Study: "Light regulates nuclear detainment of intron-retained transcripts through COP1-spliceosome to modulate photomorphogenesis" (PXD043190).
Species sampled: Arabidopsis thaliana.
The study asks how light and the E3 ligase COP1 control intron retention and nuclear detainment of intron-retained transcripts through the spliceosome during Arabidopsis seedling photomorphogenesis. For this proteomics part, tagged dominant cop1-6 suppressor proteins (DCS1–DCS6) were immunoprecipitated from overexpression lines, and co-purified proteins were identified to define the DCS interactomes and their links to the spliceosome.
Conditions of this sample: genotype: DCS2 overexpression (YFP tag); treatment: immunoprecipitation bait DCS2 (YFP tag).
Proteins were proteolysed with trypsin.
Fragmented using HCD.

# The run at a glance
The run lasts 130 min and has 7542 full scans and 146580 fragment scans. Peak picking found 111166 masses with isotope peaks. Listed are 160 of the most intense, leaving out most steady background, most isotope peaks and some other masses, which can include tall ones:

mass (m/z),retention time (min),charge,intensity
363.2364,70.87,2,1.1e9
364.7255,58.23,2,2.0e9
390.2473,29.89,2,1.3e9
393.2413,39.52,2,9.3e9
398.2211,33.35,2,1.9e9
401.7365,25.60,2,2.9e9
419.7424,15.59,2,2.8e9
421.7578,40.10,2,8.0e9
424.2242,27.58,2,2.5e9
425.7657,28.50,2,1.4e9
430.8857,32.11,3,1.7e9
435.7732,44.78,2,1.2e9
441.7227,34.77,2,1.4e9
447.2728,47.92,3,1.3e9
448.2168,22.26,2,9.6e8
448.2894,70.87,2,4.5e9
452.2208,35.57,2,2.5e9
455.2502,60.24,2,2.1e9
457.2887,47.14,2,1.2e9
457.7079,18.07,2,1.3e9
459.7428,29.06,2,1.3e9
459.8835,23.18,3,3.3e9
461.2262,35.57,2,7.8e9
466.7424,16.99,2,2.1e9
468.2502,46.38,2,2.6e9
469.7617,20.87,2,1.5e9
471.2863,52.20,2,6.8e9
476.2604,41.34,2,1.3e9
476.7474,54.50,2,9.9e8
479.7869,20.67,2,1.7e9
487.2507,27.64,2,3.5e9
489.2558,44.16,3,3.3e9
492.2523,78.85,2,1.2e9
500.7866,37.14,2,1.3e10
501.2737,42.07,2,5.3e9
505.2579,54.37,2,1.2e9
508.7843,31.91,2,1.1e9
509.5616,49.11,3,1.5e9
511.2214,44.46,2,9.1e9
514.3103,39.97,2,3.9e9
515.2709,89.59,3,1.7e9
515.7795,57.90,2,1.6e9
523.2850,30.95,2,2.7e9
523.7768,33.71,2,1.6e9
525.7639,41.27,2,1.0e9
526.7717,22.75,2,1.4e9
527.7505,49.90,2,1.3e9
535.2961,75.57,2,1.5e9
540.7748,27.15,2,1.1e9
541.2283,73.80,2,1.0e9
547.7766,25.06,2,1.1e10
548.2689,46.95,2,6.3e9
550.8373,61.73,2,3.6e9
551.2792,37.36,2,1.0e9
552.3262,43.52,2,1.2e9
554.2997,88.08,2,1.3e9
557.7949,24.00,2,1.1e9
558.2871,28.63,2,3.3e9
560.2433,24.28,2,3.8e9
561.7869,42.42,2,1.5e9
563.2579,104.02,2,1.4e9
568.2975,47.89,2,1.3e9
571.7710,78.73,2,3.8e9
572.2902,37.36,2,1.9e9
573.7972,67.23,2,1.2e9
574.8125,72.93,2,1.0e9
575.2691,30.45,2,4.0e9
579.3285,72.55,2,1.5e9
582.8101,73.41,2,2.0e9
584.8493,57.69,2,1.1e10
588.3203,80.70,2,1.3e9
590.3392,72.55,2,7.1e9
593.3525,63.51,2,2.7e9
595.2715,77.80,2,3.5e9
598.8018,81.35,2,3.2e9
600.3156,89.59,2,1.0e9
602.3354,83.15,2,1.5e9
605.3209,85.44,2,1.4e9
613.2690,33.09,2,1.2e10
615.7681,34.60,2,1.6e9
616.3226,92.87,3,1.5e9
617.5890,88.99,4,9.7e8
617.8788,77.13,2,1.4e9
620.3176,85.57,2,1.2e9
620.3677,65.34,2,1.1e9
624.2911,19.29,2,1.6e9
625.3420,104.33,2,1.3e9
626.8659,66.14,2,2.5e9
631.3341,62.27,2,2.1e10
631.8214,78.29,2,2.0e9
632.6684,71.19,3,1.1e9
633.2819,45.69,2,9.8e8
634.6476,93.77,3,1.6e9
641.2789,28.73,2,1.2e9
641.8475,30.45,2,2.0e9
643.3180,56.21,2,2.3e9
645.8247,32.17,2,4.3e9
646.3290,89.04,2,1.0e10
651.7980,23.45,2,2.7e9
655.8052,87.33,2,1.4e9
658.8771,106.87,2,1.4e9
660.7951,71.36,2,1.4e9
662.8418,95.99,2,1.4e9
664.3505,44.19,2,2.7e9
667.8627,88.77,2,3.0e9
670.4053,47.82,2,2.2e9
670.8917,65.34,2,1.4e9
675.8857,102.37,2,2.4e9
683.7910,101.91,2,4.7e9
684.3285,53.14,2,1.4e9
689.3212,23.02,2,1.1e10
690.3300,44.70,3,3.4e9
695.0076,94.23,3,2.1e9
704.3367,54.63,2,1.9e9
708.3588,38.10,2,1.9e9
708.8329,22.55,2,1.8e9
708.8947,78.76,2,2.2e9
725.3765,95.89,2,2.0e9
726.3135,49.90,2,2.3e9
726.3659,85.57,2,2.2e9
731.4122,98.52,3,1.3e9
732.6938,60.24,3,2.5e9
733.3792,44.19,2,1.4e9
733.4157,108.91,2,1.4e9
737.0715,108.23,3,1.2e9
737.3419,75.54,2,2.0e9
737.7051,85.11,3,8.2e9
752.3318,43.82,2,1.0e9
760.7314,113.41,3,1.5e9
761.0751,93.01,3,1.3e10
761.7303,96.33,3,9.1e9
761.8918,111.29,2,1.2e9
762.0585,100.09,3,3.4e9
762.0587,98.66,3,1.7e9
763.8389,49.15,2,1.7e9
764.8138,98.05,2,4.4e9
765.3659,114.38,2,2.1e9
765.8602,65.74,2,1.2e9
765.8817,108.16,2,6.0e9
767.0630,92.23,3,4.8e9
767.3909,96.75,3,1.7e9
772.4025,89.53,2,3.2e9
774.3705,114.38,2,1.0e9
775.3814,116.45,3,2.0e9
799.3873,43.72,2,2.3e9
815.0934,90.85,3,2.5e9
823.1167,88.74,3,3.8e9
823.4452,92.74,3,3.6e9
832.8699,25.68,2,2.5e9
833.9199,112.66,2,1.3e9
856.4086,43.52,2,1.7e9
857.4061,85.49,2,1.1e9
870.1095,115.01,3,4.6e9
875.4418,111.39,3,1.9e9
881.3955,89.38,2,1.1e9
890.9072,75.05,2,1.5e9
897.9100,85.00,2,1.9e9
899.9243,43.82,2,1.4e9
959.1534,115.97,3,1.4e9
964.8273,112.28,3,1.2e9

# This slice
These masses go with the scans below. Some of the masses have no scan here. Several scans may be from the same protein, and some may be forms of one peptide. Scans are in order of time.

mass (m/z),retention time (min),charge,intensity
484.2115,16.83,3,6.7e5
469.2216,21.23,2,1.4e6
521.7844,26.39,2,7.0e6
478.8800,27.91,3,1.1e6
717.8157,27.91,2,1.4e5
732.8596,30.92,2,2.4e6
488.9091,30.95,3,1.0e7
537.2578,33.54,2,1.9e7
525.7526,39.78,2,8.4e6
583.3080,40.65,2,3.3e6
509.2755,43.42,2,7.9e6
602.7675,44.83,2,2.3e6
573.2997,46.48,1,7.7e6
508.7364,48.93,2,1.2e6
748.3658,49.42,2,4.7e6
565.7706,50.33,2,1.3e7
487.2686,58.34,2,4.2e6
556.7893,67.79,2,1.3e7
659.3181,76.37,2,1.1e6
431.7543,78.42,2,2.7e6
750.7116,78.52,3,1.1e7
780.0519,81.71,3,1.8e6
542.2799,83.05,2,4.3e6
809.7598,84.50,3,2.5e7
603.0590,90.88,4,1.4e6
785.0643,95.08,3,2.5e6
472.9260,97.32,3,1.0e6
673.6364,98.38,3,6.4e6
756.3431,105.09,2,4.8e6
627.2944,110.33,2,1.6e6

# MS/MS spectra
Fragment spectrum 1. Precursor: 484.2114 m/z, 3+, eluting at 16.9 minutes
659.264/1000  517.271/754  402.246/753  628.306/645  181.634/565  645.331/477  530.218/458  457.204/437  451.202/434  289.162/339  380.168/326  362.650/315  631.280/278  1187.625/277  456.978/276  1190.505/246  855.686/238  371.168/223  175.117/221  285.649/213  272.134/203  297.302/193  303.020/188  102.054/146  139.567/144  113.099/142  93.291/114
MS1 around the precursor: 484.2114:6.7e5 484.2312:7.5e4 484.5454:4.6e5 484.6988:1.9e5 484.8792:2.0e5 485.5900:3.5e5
Matched peaks: 175.117 (y1 +R) | 289.162 (y2 +N) | 402.246 (y3 +L) | 517.271 (y4 +D) | 645.331 (y5 +Q) | 272.134 (b2 +DR) | 530.218 (b4 +EE) | 659.264 (b5 +E) | 628.306 (y5-NH3) | 102.054 (E immonium)
What it could be:
1. DREEEM[Oxidation]QDLNR: confident
Source protein: Transmembrane emp24 domain-containing protein p24delta10 (At1g69460, Q8VY92)

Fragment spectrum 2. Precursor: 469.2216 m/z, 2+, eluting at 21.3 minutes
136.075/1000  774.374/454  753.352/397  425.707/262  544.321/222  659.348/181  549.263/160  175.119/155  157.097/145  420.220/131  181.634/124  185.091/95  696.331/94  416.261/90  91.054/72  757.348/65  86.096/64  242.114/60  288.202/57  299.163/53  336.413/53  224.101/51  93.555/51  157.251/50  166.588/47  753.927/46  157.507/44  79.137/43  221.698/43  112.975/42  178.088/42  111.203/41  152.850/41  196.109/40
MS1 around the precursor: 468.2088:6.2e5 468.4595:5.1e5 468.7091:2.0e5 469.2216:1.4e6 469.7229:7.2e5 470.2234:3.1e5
Matched peaks: 175.119 (y1 +R) | 420.220 (y4 +TGS) | 549.263 (y5 +E) | 696.331 (y6 +F) | 753.352 (y7 +G) | 425.707 (y8++ +P) | 185.091 (b2 +SP) | 242.114 (b3 +G) | 224.101 (b3-H2O) | 157.097 (a2)
What it could be:
1. SPGFETGSR: confident
Source protein: NIG (AXX17_At4g15140, A0A178V2M7)

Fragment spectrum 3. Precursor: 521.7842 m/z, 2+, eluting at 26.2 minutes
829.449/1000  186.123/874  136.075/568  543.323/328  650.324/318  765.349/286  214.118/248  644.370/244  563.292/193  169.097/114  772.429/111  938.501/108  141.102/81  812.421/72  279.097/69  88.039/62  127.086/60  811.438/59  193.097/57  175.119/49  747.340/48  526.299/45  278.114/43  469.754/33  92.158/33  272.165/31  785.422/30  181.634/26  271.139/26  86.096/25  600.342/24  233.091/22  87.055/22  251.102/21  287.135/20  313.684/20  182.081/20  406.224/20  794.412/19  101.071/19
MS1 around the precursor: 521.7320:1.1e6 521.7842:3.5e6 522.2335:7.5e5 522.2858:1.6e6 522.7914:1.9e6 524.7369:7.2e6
Matched peaks: 175.119 (y1 +R) | 543.323 (y5) | 272.165 (y5++) | 644.370 (y6 +T) | 772.429 (y7 +Q) | 829.449 (y8 +G) | 214.118 (b2 +NV) | 271.139 (b3 +G) | 526.299 (y5-NH3) | 313.684 (y6-H2O++) | 811.438 (y8-H2O) | 812.421 (y8-NH3) | 406.224 (y8-H2O++) | 87.055 (a1) | 186.123 (a2) | 287.135 (int. GQT) | 86.096 (L/I immonium) | 101.071 (Q immonium)
What it could be:
1. NVGQTPTGIR: confident
Source protein: Alpha-dioxygenase 1 (DOX1, Q9SGH6)

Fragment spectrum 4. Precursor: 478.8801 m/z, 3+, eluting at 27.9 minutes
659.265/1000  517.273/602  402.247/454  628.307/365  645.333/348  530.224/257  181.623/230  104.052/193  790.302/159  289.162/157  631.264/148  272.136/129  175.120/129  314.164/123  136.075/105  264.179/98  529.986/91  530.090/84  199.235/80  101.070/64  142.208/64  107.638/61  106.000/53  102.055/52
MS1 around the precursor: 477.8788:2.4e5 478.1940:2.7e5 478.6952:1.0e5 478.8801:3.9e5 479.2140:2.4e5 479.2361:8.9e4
Relative to scan 1, this peptide measures about 15.99 Da lighter. Shared peaks include scan 1's b2, b4, b5, y1, y2, y3, y4 and y5.
Matched peaks: 175.120 (y1 +R) | 289.162 (y2 +N) | 402.247 (y3 +L) | 517.273 (y4 +D) | 645.333 (y5 +Q) | 272.136 (b2 +DR) | 530.224 (b4 +EE) | 659.265 (b5 +E) | 790.302 (b6 +M) | 628.307 (y5-NH3) | 314.164 (y5-H2O++) | 101.070 (Q immonium) | 102.055 (E immonium) | 104.052 (M immonium)
What it could be:
1. DREEEMQDLNR: confident
Source protein: Transmembrane emp24 domain-containing protein p24delta10 (At1g69460, Q8VY92)

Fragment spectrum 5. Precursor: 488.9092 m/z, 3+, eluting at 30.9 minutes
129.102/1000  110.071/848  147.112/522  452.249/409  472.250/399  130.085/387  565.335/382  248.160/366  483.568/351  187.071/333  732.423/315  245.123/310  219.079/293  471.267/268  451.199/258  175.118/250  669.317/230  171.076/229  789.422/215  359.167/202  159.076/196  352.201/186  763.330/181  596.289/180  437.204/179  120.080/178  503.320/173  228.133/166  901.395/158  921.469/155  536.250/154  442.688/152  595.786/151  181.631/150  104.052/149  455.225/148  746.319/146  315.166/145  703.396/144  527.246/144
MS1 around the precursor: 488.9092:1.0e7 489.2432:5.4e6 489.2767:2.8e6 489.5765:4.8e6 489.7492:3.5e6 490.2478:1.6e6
Matched peaks: 147.112 (y1 +K) | 248.160 (y2 +T) | 452.249 (y4 +GF) | 565.335 (y5 +I) | 789.422 (y7 +SH) | 315.166 (b3 +KGE) | 763.330 (b7) | 129.102 (y1-H2O) | 130.085 (y1-NH3) | 527.246 (b5-H2O) | 104.052 (M immonium) | 110.071 (H immonium) | 120.080 (F immonium)
What it could be:
1. KGEETMSHIGFTK: confident
Source protein: Alpha-dioxygenase 1 (DOX1, Q9SGH6)

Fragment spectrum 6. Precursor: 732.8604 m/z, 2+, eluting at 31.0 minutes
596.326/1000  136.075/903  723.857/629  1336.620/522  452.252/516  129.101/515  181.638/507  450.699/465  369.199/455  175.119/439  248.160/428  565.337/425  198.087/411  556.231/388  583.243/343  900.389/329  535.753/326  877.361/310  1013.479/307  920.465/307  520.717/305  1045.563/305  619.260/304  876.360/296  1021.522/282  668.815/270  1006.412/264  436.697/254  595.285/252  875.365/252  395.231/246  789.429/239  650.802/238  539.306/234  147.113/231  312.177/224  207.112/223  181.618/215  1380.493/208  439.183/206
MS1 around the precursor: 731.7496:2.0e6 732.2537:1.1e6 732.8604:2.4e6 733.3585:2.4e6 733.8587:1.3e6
Same neutral mass as scan 5, in a different charge state and at about the same time. Recurring here: scan 5's y1, y2, y4, y5 and y7.
Matched peaks: 147.113 (y1 +K) | 248.160 (y2 +T) | 395.231 (y3 +F) | 452.252 (y4 +G) | 565.337 (y5 +I) | 789.429 (y7 +SH) | 920.465 (y8 +M) | 1021.522 (y9 +T) | 1336.620 (y12 +GEE) | 668.815 (y12++) | 900.389 (b8) | 450.699 (b8++) | 1013.479 (b9 +I) | 535.753 (b10++ +G) | 129.101 (y1-H2O) | 650.802 (b12-H2O++) | 723.857 (p-H2O++)
What it could be:
1. KGEETMSHIGFTK: confident
Source protein: Alpha-dioxygenase 1 (DOX1, Q9SGH6)

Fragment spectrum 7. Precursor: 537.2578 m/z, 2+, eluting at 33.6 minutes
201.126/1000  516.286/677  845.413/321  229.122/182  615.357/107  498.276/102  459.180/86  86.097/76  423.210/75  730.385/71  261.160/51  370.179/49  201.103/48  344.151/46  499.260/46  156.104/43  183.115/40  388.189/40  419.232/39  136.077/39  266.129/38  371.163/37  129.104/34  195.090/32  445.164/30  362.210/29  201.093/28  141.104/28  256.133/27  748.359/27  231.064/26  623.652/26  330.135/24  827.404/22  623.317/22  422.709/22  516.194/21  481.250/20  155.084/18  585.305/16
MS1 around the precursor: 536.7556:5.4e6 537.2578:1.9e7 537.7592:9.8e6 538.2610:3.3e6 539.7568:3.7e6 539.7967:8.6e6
Matched peaks: 261.160 (y2 +NK) | 362.210 (y3 +T) | 419.232 (y4 +G) | 516.286 (y5 +P) | 615.357 (y6 +V) | 730.385 (y7 +D) | 845.413 (y8 +D) | 423.210 (y8++) | 229.122 (b2 +DI) | 344.151 (b3 +D) | 459.180 (b4 +D) | 129.104 (y1-H2O) | 498.276 (y5-H2O) | 499.260 (y5-NH3) | 827.404 (y8-H2O) | 201.126 (a2) | 155.084 (int. PG) | 231.064 (int. DD) | 256.133 (int. PGT) | 330.135 (int. DDV) | 370.179 (int. PGTN) | 86.097 (L/I immonium)
What it could be:
1. DIDDVPGTNK: confident
Source protein: Alpha-dioxygenase 1 (DOX1, Q9SGH6)

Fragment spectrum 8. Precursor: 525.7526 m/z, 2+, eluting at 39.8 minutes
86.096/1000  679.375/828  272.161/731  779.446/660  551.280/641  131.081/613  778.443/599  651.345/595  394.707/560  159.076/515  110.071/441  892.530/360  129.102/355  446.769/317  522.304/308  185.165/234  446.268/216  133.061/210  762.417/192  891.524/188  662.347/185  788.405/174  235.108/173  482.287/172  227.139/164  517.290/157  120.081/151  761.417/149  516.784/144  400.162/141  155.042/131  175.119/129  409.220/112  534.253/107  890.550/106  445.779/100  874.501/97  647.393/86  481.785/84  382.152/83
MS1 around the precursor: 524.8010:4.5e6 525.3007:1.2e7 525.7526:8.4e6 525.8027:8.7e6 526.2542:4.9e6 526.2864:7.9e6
Matched peaks: 175.119 (y1 +R) | 409.220 (y3 +YA) | 522.304 (y4 +I) | 651.345 (y5 +E) | 788.405 (y6 +H) | 394.707 (y6++) | 400.162 (b3 +DFH) | 382.152 (b3-H2O) | 235.108 (a2) | 86.096 (L/I immonium) | 110.071 (H immonium) | 120.081 (F immonium)
What it could be:
1. DFHEIYAR: confident
Source protein: Alpha-dioxygenase 1 (DOX1, Q9SGH6)

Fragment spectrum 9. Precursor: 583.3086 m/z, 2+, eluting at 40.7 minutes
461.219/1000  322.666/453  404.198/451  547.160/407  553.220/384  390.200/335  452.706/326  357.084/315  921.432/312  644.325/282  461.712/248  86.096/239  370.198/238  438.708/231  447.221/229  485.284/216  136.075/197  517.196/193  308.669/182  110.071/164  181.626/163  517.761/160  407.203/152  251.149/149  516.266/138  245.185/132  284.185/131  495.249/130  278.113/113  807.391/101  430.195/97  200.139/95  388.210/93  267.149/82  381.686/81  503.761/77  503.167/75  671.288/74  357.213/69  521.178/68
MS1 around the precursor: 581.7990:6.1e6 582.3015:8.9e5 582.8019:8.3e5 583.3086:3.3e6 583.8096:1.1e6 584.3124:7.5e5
Matched peaks: 245.185 (y2 +LL) | 251.149 (b2 +HL) | 388.210 (b3 +H) | 516.266 (b4 +Q) | 644.325 (b5 +Q) | 322.666 (b5++) | 807.391 (b6 +Y) | 404.198 (b6++) | 921.432 (b7 +N) | 461.219 (b7++) | 517.761 (b8++ +L) | 370.198 (b3-H2O) | 452.706 (b7-NH3++) | 278.113 (int. YN) | 86.096 (L/I immonium) | 110.071 (H immonium) | 136.075 (Y immonium)
What it could be:
1. HLHQQYNLL: confident
Source protein: Alpha-dioxygenase 1 (DOX1, Q9SGH6)

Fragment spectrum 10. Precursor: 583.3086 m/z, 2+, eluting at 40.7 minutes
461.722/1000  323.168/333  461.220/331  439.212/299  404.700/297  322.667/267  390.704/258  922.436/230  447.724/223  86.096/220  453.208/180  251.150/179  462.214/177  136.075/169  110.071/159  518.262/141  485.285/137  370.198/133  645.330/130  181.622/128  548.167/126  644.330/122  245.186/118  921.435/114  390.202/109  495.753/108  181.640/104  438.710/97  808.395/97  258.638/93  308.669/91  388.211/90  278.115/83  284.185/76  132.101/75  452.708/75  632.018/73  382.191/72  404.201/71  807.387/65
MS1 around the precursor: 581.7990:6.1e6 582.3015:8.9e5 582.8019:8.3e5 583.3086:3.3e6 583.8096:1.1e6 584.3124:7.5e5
The same precursor as scan 9 and at about the same time. Shared peaks include scan 9's b3, b5, b5++, b6, b6++, b7, b7++ and y2.
Matched peaks: 132.101 (y1 +L) | 245.186 (y2 +L) | 251.150 (b2 +HL) | 388.211 (b3 +H) | 258.638 (b4++ +Q) | 644.330 (b5 +Q) | 322.667 (b5++) | 807.387 (b6 +Y) | 404.201 (b6++) | 921.435 (b7 +N) | 461.220 (b7++) | 370.198 (b3-H2O) | 452.708 (b7-NH3++) | 86.096 (L/I immonium) | 110.071 (H immonium) | 136.075 (Y immonium)
What it could be:
1. HLHQQYNLL: confident
Source protein: Alpha-dioxygenase 1 (DOX1, Q9SGH6)

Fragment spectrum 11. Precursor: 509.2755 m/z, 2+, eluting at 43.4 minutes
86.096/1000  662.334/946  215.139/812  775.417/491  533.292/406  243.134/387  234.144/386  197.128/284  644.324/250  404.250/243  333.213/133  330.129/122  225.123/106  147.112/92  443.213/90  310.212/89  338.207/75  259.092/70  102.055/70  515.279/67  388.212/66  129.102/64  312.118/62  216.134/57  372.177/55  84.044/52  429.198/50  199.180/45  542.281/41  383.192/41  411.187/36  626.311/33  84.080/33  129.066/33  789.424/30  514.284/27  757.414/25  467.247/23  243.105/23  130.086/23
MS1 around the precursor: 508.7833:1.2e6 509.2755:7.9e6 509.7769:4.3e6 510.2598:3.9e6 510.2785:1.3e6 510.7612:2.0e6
Matched peaks: 147.112 (y1 +K) | 234.144 (y2 +S) | 333.213 (y3 +V) | 404.250 (y4 +A) | 533.292 (y5 +E) | 662.334 (y6 +E) | 775.417 (y7 +I) | 388.212 (y7++) | 243.134 (b2 +EL) | 129.102 (y1-H2O) | 130.086 (y1-NH3) | 216.134 (y2-H2O) | 515.279 (y5-H2O) | 644.324 (y6-H2O) | 757.414 (y7-H2O) | 225.123 (b2-H2O) | 338.207 (b3-H2O) | 467.247 (b4-H2O) | 102.055 (a1) | 215.139 (a2) | 259.092 (int. EE) | 312.118 (int. EEA-H2O) | 330.129 (int. EEA) | 372.177 (int. IEE) | 429.198 (int. EEAV) | 443.213 (int. IEEA) | 84.044 (E-H2O immonium) | 84.080 (K-NH3 immonium) | 86.096 (L/I immonium)
What it could be:
1. ELIEEAVSK: confident
Source protein: Probable protein phosphatase 2C 20 (PPC3-1.2, Q9SIU8)

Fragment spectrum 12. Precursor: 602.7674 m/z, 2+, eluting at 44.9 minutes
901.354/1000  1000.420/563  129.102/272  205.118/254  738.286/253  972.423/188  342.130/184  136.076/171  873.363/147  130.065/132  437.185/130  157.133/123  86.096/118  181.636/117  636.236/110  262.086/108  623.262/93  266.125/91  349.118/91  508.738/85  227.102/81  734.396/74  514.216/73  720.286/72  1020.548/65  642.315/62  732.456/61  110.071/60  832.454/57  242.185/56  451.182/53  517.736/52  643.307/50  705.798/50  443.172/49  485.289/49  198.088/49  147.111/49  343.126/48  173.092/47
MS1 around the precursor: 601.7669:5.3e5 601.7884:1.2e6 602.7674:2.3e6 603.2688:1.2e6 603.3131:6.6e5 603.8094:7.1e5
Matched peaks: 205.118 (y2 +VS) | 266.125 (b3 +AGH) | 623.262 (b6 +PME) | 738.286 (b7 +D) | 901.354 (b8 +Y) | 451.182 (b8++) | 1000.420 (b9 +V) | 972.423 (a9) | 636.236 (int. PMEDY) | 110.071 (H immonium) | 136.076 (Y immonium)
What it could be:
1. AGHPMEDYVVS: confident
Source protein: Probable protein phosphatase 2C 20 (PPC3-1.2, Q9SIU8)

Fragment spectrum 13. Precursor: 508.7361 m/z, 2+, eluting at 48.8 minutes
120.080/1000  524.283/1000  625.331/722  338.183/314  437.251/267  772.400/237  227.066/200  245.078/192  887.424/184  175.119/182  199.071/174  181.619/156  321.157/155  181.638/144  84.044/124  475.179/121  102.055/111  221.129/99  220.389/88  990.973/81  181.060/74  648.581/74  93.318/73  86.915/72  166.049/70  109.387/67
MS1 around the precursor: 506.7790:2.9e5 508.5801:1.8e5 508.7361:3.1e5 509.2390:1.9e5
Matched peaks: 175.119 (y1 +R) | 338.183 (y2 +Y) | 437.251 (y3 +V) | 524.283 (y4 +S) | 625.331 (y5 +T) | 772.400 (y6 +F) | 887.424 (y7 +D) | 245.078 (b2 +ED) | 321.157 (y2-NH3) | 227.066 (b2-H2O) | 475.179 (b4-H2O) | 102.055 (a1) | 84.044 (E-H2O immonium) | 120.080 (F immonium)
What it could be:
1. EDFTSVYR: confident
Source protein: Alpha-dioxygenase 1 (DOX1, Q9SGH6)

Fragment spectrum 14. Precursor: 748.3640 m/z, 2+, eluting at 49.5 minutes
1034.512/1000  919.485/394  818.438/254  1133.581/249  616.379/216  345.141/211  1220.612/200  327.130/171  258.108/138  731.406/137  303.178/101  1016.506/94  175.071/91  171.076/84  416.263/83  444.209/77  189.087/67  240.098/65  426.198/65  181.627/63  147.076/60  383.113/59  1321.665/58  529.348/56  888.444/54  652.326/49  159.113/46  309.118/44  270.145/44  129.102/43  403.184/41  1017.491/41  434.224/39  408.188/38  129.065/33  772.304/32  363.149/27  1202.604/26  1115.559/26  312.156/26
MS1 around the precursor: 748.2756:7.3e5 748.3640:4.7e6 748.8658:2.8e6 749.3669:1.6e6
Matched peaks: 147.076 (y1 +Q) | 303.178 (y2 +R) | 416.263 (y3 +L) | 529.348 (y4 +L) | 616.379 (y5 +S) | 731.406 (y6 +D) | 818.438 (y7 +S) | 919.485 (y8 +T) | 1034.512 (y9 +D) | 1133.581 (y10 +V) | 1220.612 (y11 +S) | 1321.665 (y12 +T) | 175.071 (b2 +SS) | 363.149 (b4 +TS) | 129.065 (y1-H2O) | 1016.506 (y9-H2O) | 1017.491 (y9-NH3) | 1202.604 (y11-H2O) | 652.326 (y12-H2O++) | 258.108 (b3-H2O) | 345.141 (b4-H2O) | 444.209 (b5-H2O) | 171.076 (int. ST-H2O) | 189.087 (int. ST) | 403.184 (int. TSVD)
What it could be:
1. SSTSVDTSDSLLRQ: confident
Source protein: hypothetical protein (AT9943_LOCUS21057, A0A7G2FHN1)

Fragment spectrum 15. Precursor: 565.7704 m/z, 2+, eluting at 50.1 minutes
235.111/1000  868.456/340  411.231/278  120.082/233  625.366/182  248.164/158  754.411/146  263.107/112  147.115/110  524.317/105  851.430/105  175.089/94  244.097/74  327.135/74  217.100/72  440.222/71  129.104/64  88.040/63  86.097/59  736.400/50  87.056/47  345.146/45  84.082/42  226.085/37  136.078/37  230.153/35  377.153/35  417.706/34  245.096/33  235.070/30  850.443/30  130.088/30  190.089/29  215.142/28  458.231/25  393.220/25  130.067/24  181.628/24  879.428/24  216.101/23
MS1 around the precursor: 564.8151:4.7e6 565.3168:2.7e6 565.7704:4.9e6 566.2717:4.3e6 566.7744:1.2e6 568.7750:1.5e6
Matched peaks: 147.115 (y1 +K) | 248.164 (y2 +T) | 411.231 (y3 +Y) | 524.317 (y4 +I) | 625.366 (y5 +T) | 754.411 (y6 +E) | 868.456 (y7 +N) | 263.107 (b2 +DF) | 377.153 (b3 +N) | 129.104 (y1-H2O) | 130.088 (y1-NH3) | 230.153 (y2-H2O) | 393.220 (y3-H2O) | 736.400 (y6-H2O) | 850.443 (y7-H2O) | 851.430 (y7-NH3) | 245.096 (b2-H2O) | 88.040 (a1) | 235.111 (a2) | 215.142 (int. TI) | 216.101 (int. NE-CO) | 226.085 (int. NE-H2O) | 244.097 (int. NE) | 327.135 (int. NET-H2O) | 345.146 (int. NET) | 458.231 (int. NETI) | 84.082 (K-NH3 immonium) | 86.097 (L/I immonium) | 87.056 (N immonium) | 120.082 (F immonium) | 136.078 (Y immonium)
What it could be:
1. DFNETIYTK: confident
Source protein: Alpha-dioxygenase 1 (DOX1, Q9SGH6)

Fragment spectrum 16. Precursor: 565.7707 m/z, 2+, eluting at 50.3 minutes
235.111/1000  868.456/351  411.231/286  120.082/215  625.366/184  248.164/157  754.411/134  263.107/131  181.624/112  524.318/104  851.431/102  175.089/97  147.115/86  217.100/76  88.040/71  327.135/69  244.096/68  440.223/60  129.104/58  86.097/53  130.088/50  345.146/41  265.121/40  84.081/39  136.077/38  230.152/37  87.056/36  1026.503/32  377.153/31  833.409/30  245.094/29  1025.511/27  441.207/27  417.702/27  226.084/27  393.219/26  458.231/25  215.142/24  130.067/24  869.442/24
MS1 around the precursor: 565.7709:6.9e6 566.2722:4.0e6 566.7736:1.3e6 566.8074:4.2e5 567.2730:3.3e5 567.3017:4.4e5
Same precursor as scan 15 and at about the same time. The peaks in common include that scan's b3, y1, y2, y3, y4, y5, y6 and y7.
Matched peaks: 147.115 (y1 +K) | 248.164 (y2 +T) | 411.231 (y3 +Y) | 524.318 (y4 +I) | 625.366 (y5 +T) | 754.411 (y6 +E) | 868.456 (y7 +N) | 263.107 (b2 +DF) | 377.153 (b3 +N) | 129.104 (y1-H2O) | 130.088 (y1-NH3) | 230.152 (y2-H2O) | 393.219 (y3-H2O) | 851.431 (y7-NH3) | 245.094 (b2-H2O) | 88.040 (a1) | 235.111 (a2) | 215.142 (int. TI) | 226.084 (int. NE-H2O) | 244.096 (int. NE) | 265.121 (int. YT) | 327.135 (int. NET-H2O) | 345.146 (int. NET) | 458.231 (int. NETI) | 84.081 (K-NH3 immonium) | 86.097 (L/I immonium) | 87.056 (N immonium) | 120.082 (F immonium) | 136.077 (Y immonium)
What it could be:
1. DFNETIYTK: confident
Source protein: Alpha-dioxygenase 1 (DOX1, Q9SGH6)

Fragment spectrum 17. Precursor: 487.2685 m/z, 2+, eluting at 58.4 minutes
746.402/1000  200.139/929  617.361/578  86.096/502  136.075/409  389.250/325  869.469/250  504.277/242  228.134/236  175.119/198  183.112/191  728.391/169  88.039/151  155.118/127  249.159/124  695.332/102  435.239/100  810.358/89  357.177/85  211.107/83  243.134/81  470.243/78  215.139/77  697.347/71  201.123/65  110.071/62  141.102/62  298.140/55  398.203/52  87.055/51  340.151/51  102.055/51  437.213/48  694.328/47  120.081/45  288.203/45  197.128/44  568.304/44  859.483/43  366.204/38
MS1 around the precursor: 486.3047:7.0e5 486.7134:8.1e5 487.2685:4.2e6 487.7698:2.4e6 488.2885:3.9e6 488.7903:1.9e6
Matched peaks: 175.119 (y1 +R) | 288.203 (y2 +L) | 389.250 (y3 +T) | 504.277 (y4 +D) | 617.361 (y5 +L) | 746.402 (y6 +E) | 859.483 (y7 +L) | 228.134 (b2 +NL) | 357.177 (b3 +E) | 728.391 (y6-H2O) | 211.107 (b2-NH3) | 340.151 (b3-NH3) | 87.055 (a1) | 200.139 (a2) | 197.128 (int. TL-H2O) | 215.139 (int. TL) | 243.134 (int. LE) | 86.096 (L/I immonium) | 88.039 (D immonium) | 102.055 (E immonium)
What it could be:
1. NLELDTLR: confident
Source protein: non-specific serine/threonine protein kinase (AT9943_LOCUS5353, A0A7G2E5H7)

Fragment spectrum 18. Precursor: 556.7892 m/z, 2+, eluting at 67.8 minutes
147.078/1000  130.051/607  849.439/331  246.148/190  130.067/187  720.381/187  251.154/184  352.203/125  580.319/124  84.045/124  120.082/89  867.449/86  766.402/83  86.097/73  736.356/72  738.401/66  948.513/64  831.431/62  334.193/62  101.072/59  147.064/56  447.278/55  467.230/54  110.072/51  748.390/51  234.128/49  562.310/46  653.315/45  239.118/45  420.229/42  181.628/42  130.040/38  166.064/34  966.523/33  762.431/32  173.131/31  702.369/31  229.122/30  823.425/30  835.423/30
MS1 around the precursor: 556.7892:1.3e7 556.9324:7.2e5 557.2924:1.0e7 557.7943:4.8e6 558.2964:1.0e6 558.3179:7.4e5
Matched peaks: 147.078 (y1 +Q) | 246.148 (y2 +V) | 251.154 (b2 +IH) | 352.203 (b3 +T) | 580.319 (b5 +ID) | 766.402 (b6 +W) | 867.449 (b7 +T) | 966.523 (b8 +V) | 130.051 (y1-NH3) | 229.122 (y2-NH3) | 334.193 (b3-H2O) | 447.278 (b4-H2O) | 562.310 (b5-H2O) | 748.390 (b6-H2O) | 849.439 (b7-H2O) | 948.513 (b8-H2O) | 738.401 (a6) | 239.118 (int. HT) | 467.230 (int. HTID) | 84.045 (Q-NH3 immonium) | 86.097 (L/I immonium) | 101.072 (Q immonium) | 110.072 (H immonium)
What it could be:
1. IHTIDWTVQ: confident
Source protein: Alpha-dioxygenase 1 (DOX1, Q9SGH6)

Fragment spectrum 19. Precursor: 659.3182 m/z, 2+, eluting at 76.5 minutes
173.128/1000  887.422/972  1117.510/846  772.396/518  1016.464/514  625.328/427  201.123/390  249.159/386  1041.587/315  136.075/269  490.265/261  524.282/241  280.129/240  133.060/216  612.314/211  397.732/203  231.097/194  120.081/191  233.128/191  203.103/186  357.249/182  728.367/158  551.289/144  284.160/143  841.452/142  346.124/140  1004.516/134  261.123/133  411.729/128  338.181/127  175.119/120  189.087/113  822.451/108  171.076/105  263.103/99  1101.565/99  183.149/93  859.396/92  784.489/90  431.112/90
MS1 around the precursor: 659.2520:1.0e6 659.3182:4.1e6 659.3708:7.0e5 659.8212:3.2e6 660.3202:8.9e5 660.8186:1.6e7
Compared with scan 13, this peptide measures about 301.16 Da heavier. The peaks in common include that scan's y1, y2, y4, y5, y6 and y7.
Matched peaks: 175.119 (y1 +R) | 338.181 (y2 +Y) | 524.282 (y4 +SV) | 625.328 (y5 +T) | 772.396 (y6 +F) | 887.422 (y7 +D) | 1016.464 (y8 +E) | 1117.510 (y9 +T) | 201.123 (b2 +SL) | 284.160 (b3-H2O) | 173.128 (a2) | 171.076 (int. TS-H2O) | 189.087 (int. TS) | 203.103 (int. TE-CO) | 231.097 (int. TE) | 263.103 (int. DF) | 346.124 (int. TED) | 120.081 (F immonium) | 136.075 (Y immonium)
What it could be:
1. SLTEDFTSVYR: confident
Source protein: Alpha-dioxygenase 1 (DOX1, Q9SGH6)

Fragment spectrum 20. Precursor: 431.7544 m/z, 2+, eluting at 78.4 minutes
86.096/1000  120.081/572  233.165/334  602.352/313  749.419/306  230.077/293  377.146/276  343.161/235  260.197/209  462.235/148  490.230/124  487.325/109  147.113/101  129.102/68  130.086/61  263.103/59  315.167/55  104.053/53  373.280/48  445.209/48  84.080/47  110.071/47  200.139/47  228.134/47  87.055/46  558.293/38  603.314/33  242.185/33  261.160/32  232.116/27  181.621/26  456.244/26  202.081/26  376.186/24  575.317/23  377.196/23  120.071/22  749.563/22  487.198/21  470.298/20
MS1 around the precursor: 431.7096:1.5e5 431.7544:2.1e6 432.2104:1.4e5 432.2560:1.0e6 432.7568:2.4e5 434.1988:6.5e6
Matched peaks: 147.113 (y1 +K) | 260.197 (y2 +L) | 373.280 (y3 +I) | 487.325 (y4 +N) | 602.352 (y5 +D) | 749.419 (y6 +F) | 261.160 (b2 +LF) | 376.186 (b3 +D) | 490.230 (b4 +N) | 603.314 (b5 +I) | 129.102 (y1-H2O) | 130.086 (y1-NH3) | 242.185 (y2-H2O) | 470.298 (y4-NH3) | 233.165 (a2) | 462.235 (a4) | 575.317 (a5) | 200.139 (int. NI-CO) | 202.081 (int. DN-CO) | 228.134 (int. NI) | 230.077 (int. DN) | 263.103 (int. FD) | 343.161 (int. DNI) | 377.146 (int. FDN) | 456.244 (int. DNIL) | 84.080 (K-NH3 immonium) | 86.096 (L/I immonium) | 87.055 (N immonium) | 120.081 (F immonium)
What it could be:
1. LFDNILK: confident
Source protein: Probable protein phosphatase 2C 20 (PPC3-1.2, Q9SIU8) (or a close relative)

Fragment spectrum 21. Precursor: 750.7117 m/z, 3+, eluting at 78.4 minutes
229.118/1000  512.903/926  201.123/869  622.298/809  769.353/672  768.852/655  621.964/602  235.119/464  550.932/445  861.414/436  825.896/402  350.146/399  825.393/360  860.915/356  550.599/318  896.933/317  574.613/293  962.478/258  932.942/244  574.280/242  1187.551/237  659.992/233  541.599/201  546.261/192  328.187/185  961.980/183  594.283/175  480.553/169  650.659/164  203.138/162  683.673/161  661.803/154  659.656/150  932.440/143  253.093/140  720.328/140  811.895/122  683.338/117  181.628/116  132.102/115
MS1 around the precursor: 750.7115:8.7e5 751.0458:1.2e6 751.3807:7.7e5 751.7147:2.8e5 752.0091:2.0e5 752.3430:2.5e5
Matched peaks: 132.102 (y1 +L) | 203.138 (y2 +A) | 961.980 (y18++) | 229.118 (b2 +DI) | 328.187 (b3 +V) | 825.393 (b15++) | 932.440 (b17++ +VD) | 201.123 (a2) | 350.146 (int. PHD) | 825.896 (b15++ 13C) | 932.942 (b17++ 13C) | 962.478 (y18++ 13C)
What it could be:
1. DIVPHDPNGQARPDHVDLAAL: fairly confident
Source protein: Alpha-dioxygenase 1 (DOX1, Q9SGH6)

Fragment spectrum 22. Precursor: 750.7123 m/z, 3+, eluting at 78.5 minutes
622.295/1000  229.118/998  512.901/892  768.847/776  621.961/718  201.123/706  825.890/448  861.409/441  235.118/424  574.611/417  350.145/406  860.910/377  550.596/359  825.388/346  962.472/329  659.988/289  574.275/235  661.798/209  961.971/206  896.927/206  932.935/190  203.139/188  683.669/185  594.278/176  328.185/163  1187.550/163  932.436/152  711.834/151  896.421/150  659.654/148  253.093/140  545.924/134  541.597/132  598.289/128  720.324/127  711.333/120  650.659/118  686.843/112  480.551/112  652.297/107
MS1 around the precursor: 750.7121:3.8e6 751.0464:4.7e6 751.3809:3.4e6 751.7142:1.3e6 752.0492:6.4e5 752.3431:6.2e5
The same precursor as scan 21 and at about the same time. Recurring here: that scan's b2, b3, b15++, b17++, y2 and y18++.
Matched peaks: 203.139 (y2 +AL) | 961.971 (y18++) | 229.118 (b2 +DI) | 328.185 (b3 +V) | 825.388 (b15++) | 932.436 (b17++ +VD) | 201.123 (a2) | 350.145 (int. PHD) | 825.890 (b15++ 13C) | 932.935 (b17++ 13C) | 962.472 (y18++ 13C)
What it could be:
1. DIVPHDPNGQARPDHVDLAAL: fairly confident
Source protein: Alpha-dioxygenase 1 (DOX1, Q9SGH6)

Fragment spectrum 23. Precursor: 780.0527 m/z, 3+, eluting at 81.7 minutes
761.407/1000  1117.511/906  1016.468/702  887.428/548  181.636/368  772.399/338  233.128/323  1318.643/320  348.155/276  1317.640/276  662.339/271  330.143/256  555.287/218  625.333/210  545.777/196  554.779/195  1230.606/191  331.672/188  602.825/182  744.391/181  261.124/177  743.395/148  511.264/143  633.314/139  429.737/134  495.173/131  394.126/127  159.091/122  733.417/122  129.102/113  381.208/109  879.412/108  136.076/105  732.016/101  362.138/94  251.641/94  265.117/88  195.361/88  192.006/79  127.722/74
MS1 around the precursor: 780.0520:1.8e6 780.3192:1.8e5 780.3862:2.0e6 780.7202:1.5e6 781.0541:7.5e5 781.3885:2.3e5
Compared with scan 19, the neutral mass is about 1020.51 Da heavier. Recurring here: that scan's y5, y6, y7, y8 and y9.
Matched peaks: 625.333 (y5) | 772.399 (y6 +F) | 887.428 (y7 +D) | 1016.468 (y8 +E) | 1117.511 (y9 +T) | 1230.606 (y10 +L) | 1317.640 (y11 +S) | 662.339 (b6) | 331.672 (b6++) | 761.407 (b7 +V) | 381.208 (b7++) | 429.737 (b8++ +P) | 511.264 (b9++ +Y) | 554.779 (b10++ +S) | 743.395 (b7-H2O) | 744.391 (b7-NH3) | 545.777 (b10-H2O++) | 733.417 (a7) | 233.128 (int. PY-CO) | 261.124 (int. PY) | 330.143 (int. PYS-H2O) | 348.155 (int. PYS) | 633.314 (int. PQNHGV) | 136.076 (Y immonium) | 1318.643 (y11 13C)
What it could be:
1. KPQNHGVPYSLTEDFTSVYR: confident
Source protein: Alpha-dioxygenase 1 (DOX1, Q9SGH6)

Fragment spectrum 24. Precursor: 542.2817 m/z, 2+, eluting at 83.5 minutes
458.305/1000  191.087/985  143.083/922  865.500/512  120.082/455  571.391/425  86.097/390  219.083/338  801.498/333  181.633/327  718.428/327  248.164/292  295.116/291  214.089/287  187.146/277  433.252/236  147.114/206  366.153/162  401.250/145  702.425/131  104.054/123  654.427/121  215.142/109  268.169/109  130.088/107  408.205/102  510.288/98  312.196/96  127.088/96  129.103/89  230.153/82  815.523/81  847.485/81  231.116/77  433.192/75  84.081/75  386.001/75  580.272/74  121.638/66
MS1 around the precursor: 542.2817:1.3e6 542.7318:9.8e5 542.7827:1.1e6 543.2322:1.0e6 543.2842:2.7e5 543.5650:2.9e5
Matched peaks: 147.114 (y1 +K) | 248.164 (y2 +T) | 458.305 (y4 +PI) | 571.391 (y5 +I) | 718.428 (y6 +M[Oxidation]) | 865.500 (y7 +F) | 433.252 (y7++) | 219.083 (b2 +SM) | 366.153 (b3 +F) | 129.103 (y1-H2O) | 130.088 (y1-NH3) | 230.153 (y2-H2O) | 654.427 (y6-CH4SO) | 801.498 (y7-CH4SO) | 847.485 (y7-H2O) | 401.250 (y7-CH4SO++) | 191.087 (a2) | 510.288 (p-CH4SO++) | 187.146 (int. IT-CO) | 215.142 (int. IT) | 295.116 (int. FM[Oxidation]) | 312.196 (int. PIT) | 84.081 (K-NH3 immonium) | 86.097 (L/I immonium) | 104.054 (M immonium) | 120.082 (F immonium)
What it could be:
1. SMFM[Oxidation]IPITK: confident
Source protein: Alpha-dioxygenase 1 (DOX1, Q9SGH6)

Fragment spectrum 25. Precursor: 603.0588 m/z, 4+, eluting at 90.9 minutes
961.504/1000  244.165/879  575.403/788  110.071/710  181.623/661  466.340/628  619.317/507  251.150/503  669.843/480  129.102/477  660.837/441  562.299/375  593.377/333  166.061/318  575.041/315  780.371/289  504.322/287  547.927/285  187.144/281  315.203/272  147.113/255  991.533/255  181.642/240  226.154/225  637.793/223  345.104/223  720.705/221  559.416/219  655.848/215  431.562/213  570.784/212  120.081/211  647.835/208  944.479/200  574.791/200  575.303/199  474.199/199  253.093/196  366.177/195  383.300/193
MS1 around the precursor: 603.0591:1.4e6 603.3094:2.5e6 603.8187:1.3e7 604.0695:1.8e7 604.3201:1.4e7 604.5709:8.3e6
Matched peaks: 147.113 (y1 +K) | 244.165 (y2 +P) | 315.203 (y3 +A) | 574.791 (y19++++) | 251.150 (b2 +IH) | 366.177 (b3 +D) | 780.371 (b6 +WID) | 637.793 (b10++) | 129.102 (y1-H2O) | 226.154 (y2-H2O) | 110.071 (H immonium) | 575.041 (y19++++ 13C)
What it could be:
1. IHDWIDHLEDTHQIELVAPK: fairly confident
Source protein: Alpha-dioxygenase 1 (DOX1, Q9SGH6)

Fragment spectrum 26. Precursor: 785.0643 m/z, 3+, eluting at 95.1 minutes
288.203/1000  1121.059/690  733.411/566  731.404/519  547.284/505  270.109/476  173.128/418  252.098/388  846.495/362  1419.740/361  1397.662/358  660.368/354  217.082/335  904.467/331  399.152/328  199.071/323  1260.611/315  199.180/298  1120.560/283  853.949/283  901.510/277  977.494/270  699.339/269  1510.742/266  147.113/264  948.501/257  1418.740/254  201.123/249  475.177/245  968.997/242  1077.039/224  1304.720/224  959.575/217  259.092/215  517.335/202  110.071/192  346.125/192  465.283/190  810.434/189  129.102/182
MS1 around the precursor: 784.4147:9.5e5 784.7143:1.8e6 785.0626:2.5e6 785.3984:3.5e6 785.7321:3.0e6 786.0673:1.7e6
Matched peaks: 288.203 (y2 +IR) | 547.284 (y5 +SGD) | 660.368 (y6 +I) | 731.404 (y7 +A) | 901.510 (y9 +GL) | 1260.611 (y12 +DED) | 1397.662 (y13 +H) | 699.339 (y13++) | 1510.742 (y14 +L) | 1077.039 (y20++) | 1120.560 (y21++ +S) | 201.123 (b2 +IS) | 173.128 (a2) | 346.125 (int. SEE) | 110.071 (H immonium) | 1121.059 (y21++ 13C)
What it could be:
1. ISEETGLLLHDEDGLAISGDIR: fairly confident
Source protein: Alpha-dioxygenase 1 (DOX1, Q9SGH6)

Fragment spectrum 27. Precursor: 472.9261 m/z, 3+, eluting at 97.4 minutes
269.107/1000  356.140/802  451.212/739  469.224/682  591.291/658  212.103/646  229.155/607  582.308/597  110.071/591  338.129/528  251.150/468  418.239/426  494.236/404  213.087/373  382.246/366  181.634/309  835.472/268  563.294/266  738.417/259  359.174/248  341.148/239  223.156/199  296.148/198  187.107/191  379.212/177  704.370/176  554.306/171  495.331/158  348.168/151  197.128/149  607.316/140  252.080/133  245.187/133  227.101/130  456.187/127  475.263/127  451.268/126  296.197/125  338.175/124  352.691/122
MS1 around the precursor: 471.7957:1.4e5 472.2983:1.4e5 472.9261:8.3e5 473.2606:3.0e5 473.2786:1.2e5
Matched peaks: 245.187 (y2 +IL) | 382.246 (y3 +H) | 495.331 (y4 +L) | 738.417 (y6 +DQ) | 835.472 (y7 +P) | 418.239 (y7++) | 269.107 (b2 +MH) | 356.140 (b3 +S) | 469.224 (b4 +L) | 582.308 (b5 +L) | 338.129 (b3-H2O) | 451.212 (b4-H2O) | 213.087 (int. PD) | 223.156 (int. LH-CO) | 251.150 (int. LH) | 341.148 (int. PDQ) | 379.212 (int. QLH) | 451.268 (int. HSLL) | 494.236 (int. DQLH) | 591.291 (int. PDQLH) | 110.071 (H immonium)
What it could be:
1. MHSLLPDQLHIL: confident
Source protein: Alpha-dioxygenase 1 (DOX1, Q9SGH6)

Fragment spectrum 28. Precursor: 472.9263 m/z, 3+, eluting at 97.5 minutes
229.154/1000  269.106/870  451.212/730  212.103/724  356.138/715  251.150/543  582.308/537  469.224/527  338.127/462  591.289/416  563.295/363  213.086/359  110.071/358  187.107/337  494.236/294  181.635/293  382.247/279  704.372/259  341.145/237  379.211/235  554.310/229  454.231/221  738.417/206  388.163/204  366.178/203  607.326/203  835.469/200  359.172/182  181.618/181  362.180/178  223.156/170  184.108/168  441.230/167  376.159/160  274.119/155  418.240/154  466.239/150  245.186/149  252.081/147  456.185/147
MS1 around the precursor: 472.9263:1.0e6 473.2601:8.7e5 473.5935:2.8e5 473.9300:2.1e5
Same precursor as scan 27 and at about the same time. Recurring here: that scan's b3, b4, b5, y2, y3, y6, y7 and y7++.
Matched peaks: 245.186 (y2 +IL) | 382.247 (y3 +H) | 738.417 (y6 +DQL) | 835.469 (y7 +P) | 418.240 (y7++) | 269.106 (b2 +MH) | 356.138 (b3 +S) | 469.224 (b4 +L) | 582.308 (b5 +L) | 338.127 (b3-H2O) | 451.212 (b4-H2O) | 441.230 (a4) | 554.310 (a5) | 341.145 (int. PDQ) | 379.211 (int. QLH) | 454.231 (int. LPDQ) | 494.236 (int. DQLH) | 591.289 (int. PDQLH) | 704.372 (int. PDQLHI) | 110.071 (H immonium)
What it could be:
1. MHSLLPDQLHIL: confident
Source protein: Alpha-dioxygenase 1 (DOX1, Q9SGH6)

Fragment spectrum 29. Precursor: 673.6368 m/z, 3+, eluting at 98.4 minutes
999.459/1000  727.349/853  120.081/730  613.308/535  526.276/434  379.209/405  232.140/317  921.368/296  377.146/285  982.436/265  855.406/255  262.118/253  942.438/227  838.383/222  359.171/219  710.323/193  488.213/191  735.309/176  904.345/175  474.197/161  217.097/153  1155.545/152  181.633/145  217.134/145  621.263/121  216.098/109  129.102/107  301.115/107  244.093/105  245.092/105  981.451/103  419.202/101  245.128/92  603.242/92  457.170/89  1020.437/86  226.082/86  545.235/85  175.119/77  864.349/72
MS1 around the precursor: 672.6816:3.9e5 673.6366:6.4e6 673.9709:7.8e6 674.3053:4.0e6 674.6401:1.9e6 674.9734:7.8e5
Matched peaks: 175.119 (y1 +R) | 232.140 (y2 +G) | 379.209 (y3 +F) | 526.276 (y4 +F) | 613.308 (y5 +S) | 727.349 (y6 +N) | 855.406 (y7 +Q) | 942.438 (y8 +S) | 999.459 (y9 +G) | 1155.545 (y11 +GV) | 262.118 (b2 +FN) | 377.146 (b3 +D) | 474.197 (b4 +P) | 621.263 (b5 +F) | 735.309 (b6 +N) | 864.349 (b7 +E) | 921.368 (b8 +G) | 1020.437 (b9 +V) | 710.323 (y6-NH3) | 838.383 (y7-NH3) | 419.202 (y7-H2O++) | 981.451 (y9-H2O) | 982.436 (y9-NH3) | 245.092 (b2-NH3) | 457.170 (b4-NH3) | 904.345 (b8-NH3) | 216.098 (int. SQ) | 217.134 (int. PF-CO) | 226.082 (int. NE-H2O) | 244.093 (int. NE) | 245.128 (int. PF) | 301.115 (int. NEG) | 359.171 (int. PFN) | 488.213 (int. PFNE) | 545.235 (int. PFNEG) | 120.081 (F immonium)
What it could be:
1. FNDPFNEGVGSQNSFFGR: confident
Source protein: Alpha-dioxygenase 1 (DOX1, Q9SGH6)

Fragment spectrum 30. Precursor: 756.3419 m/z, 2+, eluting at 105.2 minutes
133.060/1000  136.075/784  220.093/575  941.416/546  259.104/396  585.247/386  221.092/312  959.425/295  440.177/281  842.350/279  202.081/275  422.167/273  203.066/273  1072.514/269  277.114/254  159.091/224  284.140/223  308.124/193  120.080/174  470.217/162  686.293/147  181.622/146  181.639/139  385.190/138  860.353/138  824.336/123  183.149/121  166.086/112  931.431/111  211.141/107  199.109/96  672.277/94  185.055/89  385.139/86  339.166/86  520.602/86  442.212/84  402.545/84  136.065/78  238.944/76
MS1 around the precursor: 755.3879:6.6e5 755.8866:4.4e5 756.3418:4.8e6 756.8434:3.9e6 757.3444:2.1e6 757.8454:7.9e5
Matched peaks: 133.060 (y1 +N) | 220.093 (y2 +S) | 277.114 (y3 +G) | 440.177 (y4 +Y) | 941.416 (y9) | 199.109 (b2 +TP) | 385.190 (b3 +W) | 686.293 (b5 +WD) | 860.353 (b7 +SS) | 959.425 (b8 +V) | 1072.514 (b9 +I) | 202.081 (y2-H2O) | 203.066 (y2-NH3) | 259.104 (y3-H2O) | 422.167 (y4-H2O) | 842.350 (b7-H2O) | 931.431 (a8) | 221.092 (int. YG) | 284.140 (int. PW) | 308.124 (int. YGS) | 470.217 (int. PWW) | 585.247 (int. PWWD) | 672.277 (int. PWWDS) | 136.075 (Y immonium) | 159.091 (W immonium)
What it could be:
1. TPWWDSSVIYGSN: confident
Source protein: Alpha-dioxygenase 1 (DOX1, Q9SGH6)

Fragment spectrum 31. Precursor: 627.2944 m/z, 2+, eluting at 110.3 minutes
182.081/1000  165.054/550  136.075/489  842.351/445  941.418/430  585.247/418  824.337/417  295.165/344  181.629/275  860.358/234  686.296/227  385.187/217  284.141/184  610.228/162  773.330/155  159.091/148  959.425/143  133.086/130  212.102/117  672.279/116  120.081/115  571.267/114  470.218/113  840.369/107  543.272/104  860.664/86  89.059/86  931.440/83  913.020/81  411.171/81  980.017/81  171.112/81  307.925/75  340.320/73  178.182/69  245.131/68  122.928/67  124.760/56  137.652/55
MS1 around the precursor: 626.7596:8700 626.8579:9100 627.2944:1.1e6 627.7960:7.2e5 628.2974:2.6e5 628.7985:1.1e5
Against scan 30, this peptide measures about 258.10 Da lighter. The peaks in common include that scan's b3, b5, b7 and b8. Moved by the same mass: that scan's y4 to 182.081 (y1 here).
Matched peaks: 182.081 (y1 +Y) | 295.165 (y2 +I) | 385.187 (b3 +TPW) | 571.267 (b4 +W) | 686.296 (b5 +D) | 773.330 (b6 +S) | 860.358 (b7 +S) | 959.425 (b8 +V) | 842.351 (b7-H2O) | 941.418 (b8-H2O) | 171.112 (a2) | 543.272 (a4) | 284.141 (int. PW) | 470.218 (int. PWW) | 585.247 (int. PWWD) | 672.279 (int. PWWDS) | 136.075 (Y immonium) | 159.091 (W immonium)
What it could be:
1. TPWWDSSVIY: confident
Source protein: Alpha-dioxygenase 1 (DOX1, Q9SGH6)

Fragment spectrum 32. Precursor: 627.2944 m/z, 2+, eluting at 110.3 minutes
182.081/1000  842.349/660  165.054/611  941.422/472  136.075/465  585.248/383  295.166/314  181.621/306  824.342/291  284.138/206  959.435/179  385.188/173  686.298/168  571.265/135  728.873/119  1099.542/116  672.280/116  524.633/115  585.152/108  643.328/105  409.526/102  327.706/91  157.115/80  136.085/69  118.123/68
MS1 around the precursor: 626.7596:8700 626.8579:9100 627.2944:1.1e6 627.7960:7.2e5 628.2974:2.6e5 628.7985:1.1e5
The same precursor as scan 31 and at about the same time. Recurring here: that scan's b3, b4, b5, b8, y1 and y2.
Matched peaks: 182.081 (y1 +Y) | 295.166 (y2 +I) | 385.188 (b3 +TPW) | 571.265 (b4 +W) | 686.298 (b5 +D) | 959.435 (b8 +SSV) | 842.349 (b7-H2O) | 941.422 (b8-H2O) | 284.138 (int. PW) | 585.248 (int. PWWD) | 672.280 (int. PWWDS) | 136.075 (Y immonium)
What it could be:
1. TPWWDSSVIY: confident
Source protein: Alpha-dioxygenase 1 (DOX1, Q9SGH6)

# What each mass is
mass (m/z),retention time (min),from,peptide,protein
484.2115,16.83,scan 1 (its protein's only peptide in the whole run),DREEEM[Oxidation]QDLNR,At1g69460 (rests on one peptide)
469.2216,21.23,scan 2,SPGFETGSR,NIG (A0A178V2M7)
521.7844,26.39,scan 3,NVGQTPTGIR,DOX1
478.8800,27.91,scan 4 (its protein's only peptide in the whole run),DREEEMQDLNR,At1g69460 (rests on one peptide)
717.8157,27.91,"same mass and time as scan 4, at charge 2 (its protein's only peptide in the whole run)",DREEEMQDLNR,At1g69460 (rests on one peptide)
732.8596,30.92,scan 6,KGEETMSHIGFTK,DOX1
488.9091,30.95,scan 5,KGEETMSHIGFTK,DOX1
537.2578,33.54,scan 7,DIDDVPGTNK,DOX1
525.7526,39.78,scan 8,DFHEIYAR,DOX1
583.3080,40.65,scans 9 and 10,HLHQQYNLL,DOX1
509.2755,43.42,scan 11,ELIEEAVSK,PPC3-1.2
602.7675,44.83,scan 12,AGHPMEDYVVS,PPC3-1.2
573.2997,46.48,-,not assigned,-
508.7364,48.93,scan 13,EDFTSVYR,DOX1
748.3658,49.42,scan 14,SSTSVDTSDSLLRQ,hypothetical protein (A0A7G2FHN1)
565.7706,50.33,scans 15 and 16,DFNETIYTK,DOX1
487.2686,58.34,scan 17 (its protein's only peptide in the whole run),NLELDTLR,non-specific serine/threonine protein kinase (A0A7G2E5H7) (rests on one peptide)
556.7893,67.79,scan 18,IHTIDWTVQ,DOX1
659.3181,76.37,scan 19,SLTEDFTSVYR,DOX1
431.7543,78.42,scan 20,LFDNILK,PPC3-1.2 (or a close relative)
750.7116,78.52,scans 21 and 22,DIVPHDPNGQARPDHVDLAAL,DOX1
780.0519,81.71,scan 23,KPQNHGVPYSLTEDFTSVYR,DOX1
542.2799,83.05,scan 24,SMFM[Oxidation]IPITK,DOX1
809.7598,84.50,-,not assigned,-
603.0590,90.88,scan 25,IHDWIDHLEDTHQIELVAPK,DOX1
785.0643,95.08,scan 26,ISEETGLLLHDEDGLAISGDIR,DOX1
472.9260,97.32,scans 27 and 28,MHSLLPDQLHIL,DOX1
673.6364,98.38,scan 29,FNDPFNEGVGSQNSFFGR,DOX1
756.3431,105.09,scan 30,TPWWDSSVIYGSN,DOX1
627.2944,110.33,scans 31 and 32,TPWWDSSVIY,DOX1

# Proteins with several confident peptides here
- Scans 3, 5, 6, 7, 8, 9, 10, 13, 15, 16, 18, 19, 21, 22, 23, 24, 25, 26, 27, 28, 29, 30, 31 and 32: 18 peptides of Alpha-dioxygenase 1 (DOX1, Q9SGH6). These scans cover residues 19-26, 64-82, 97-114, 162-181, 216-228, 245-266, 317-325, 368-409, 426-438, 462-482, 501-509 and 576-584 of its 639 residues.
- Scans 11, 12 and 20: 3 peptides of Probable protein phosphatase 2C 20 (PPC3-1.2, Q9SIU8). These scans cover residues 41-51, 83-89 and 257-265 of its 290 residues. 1 of the peptides could also come from a close relative.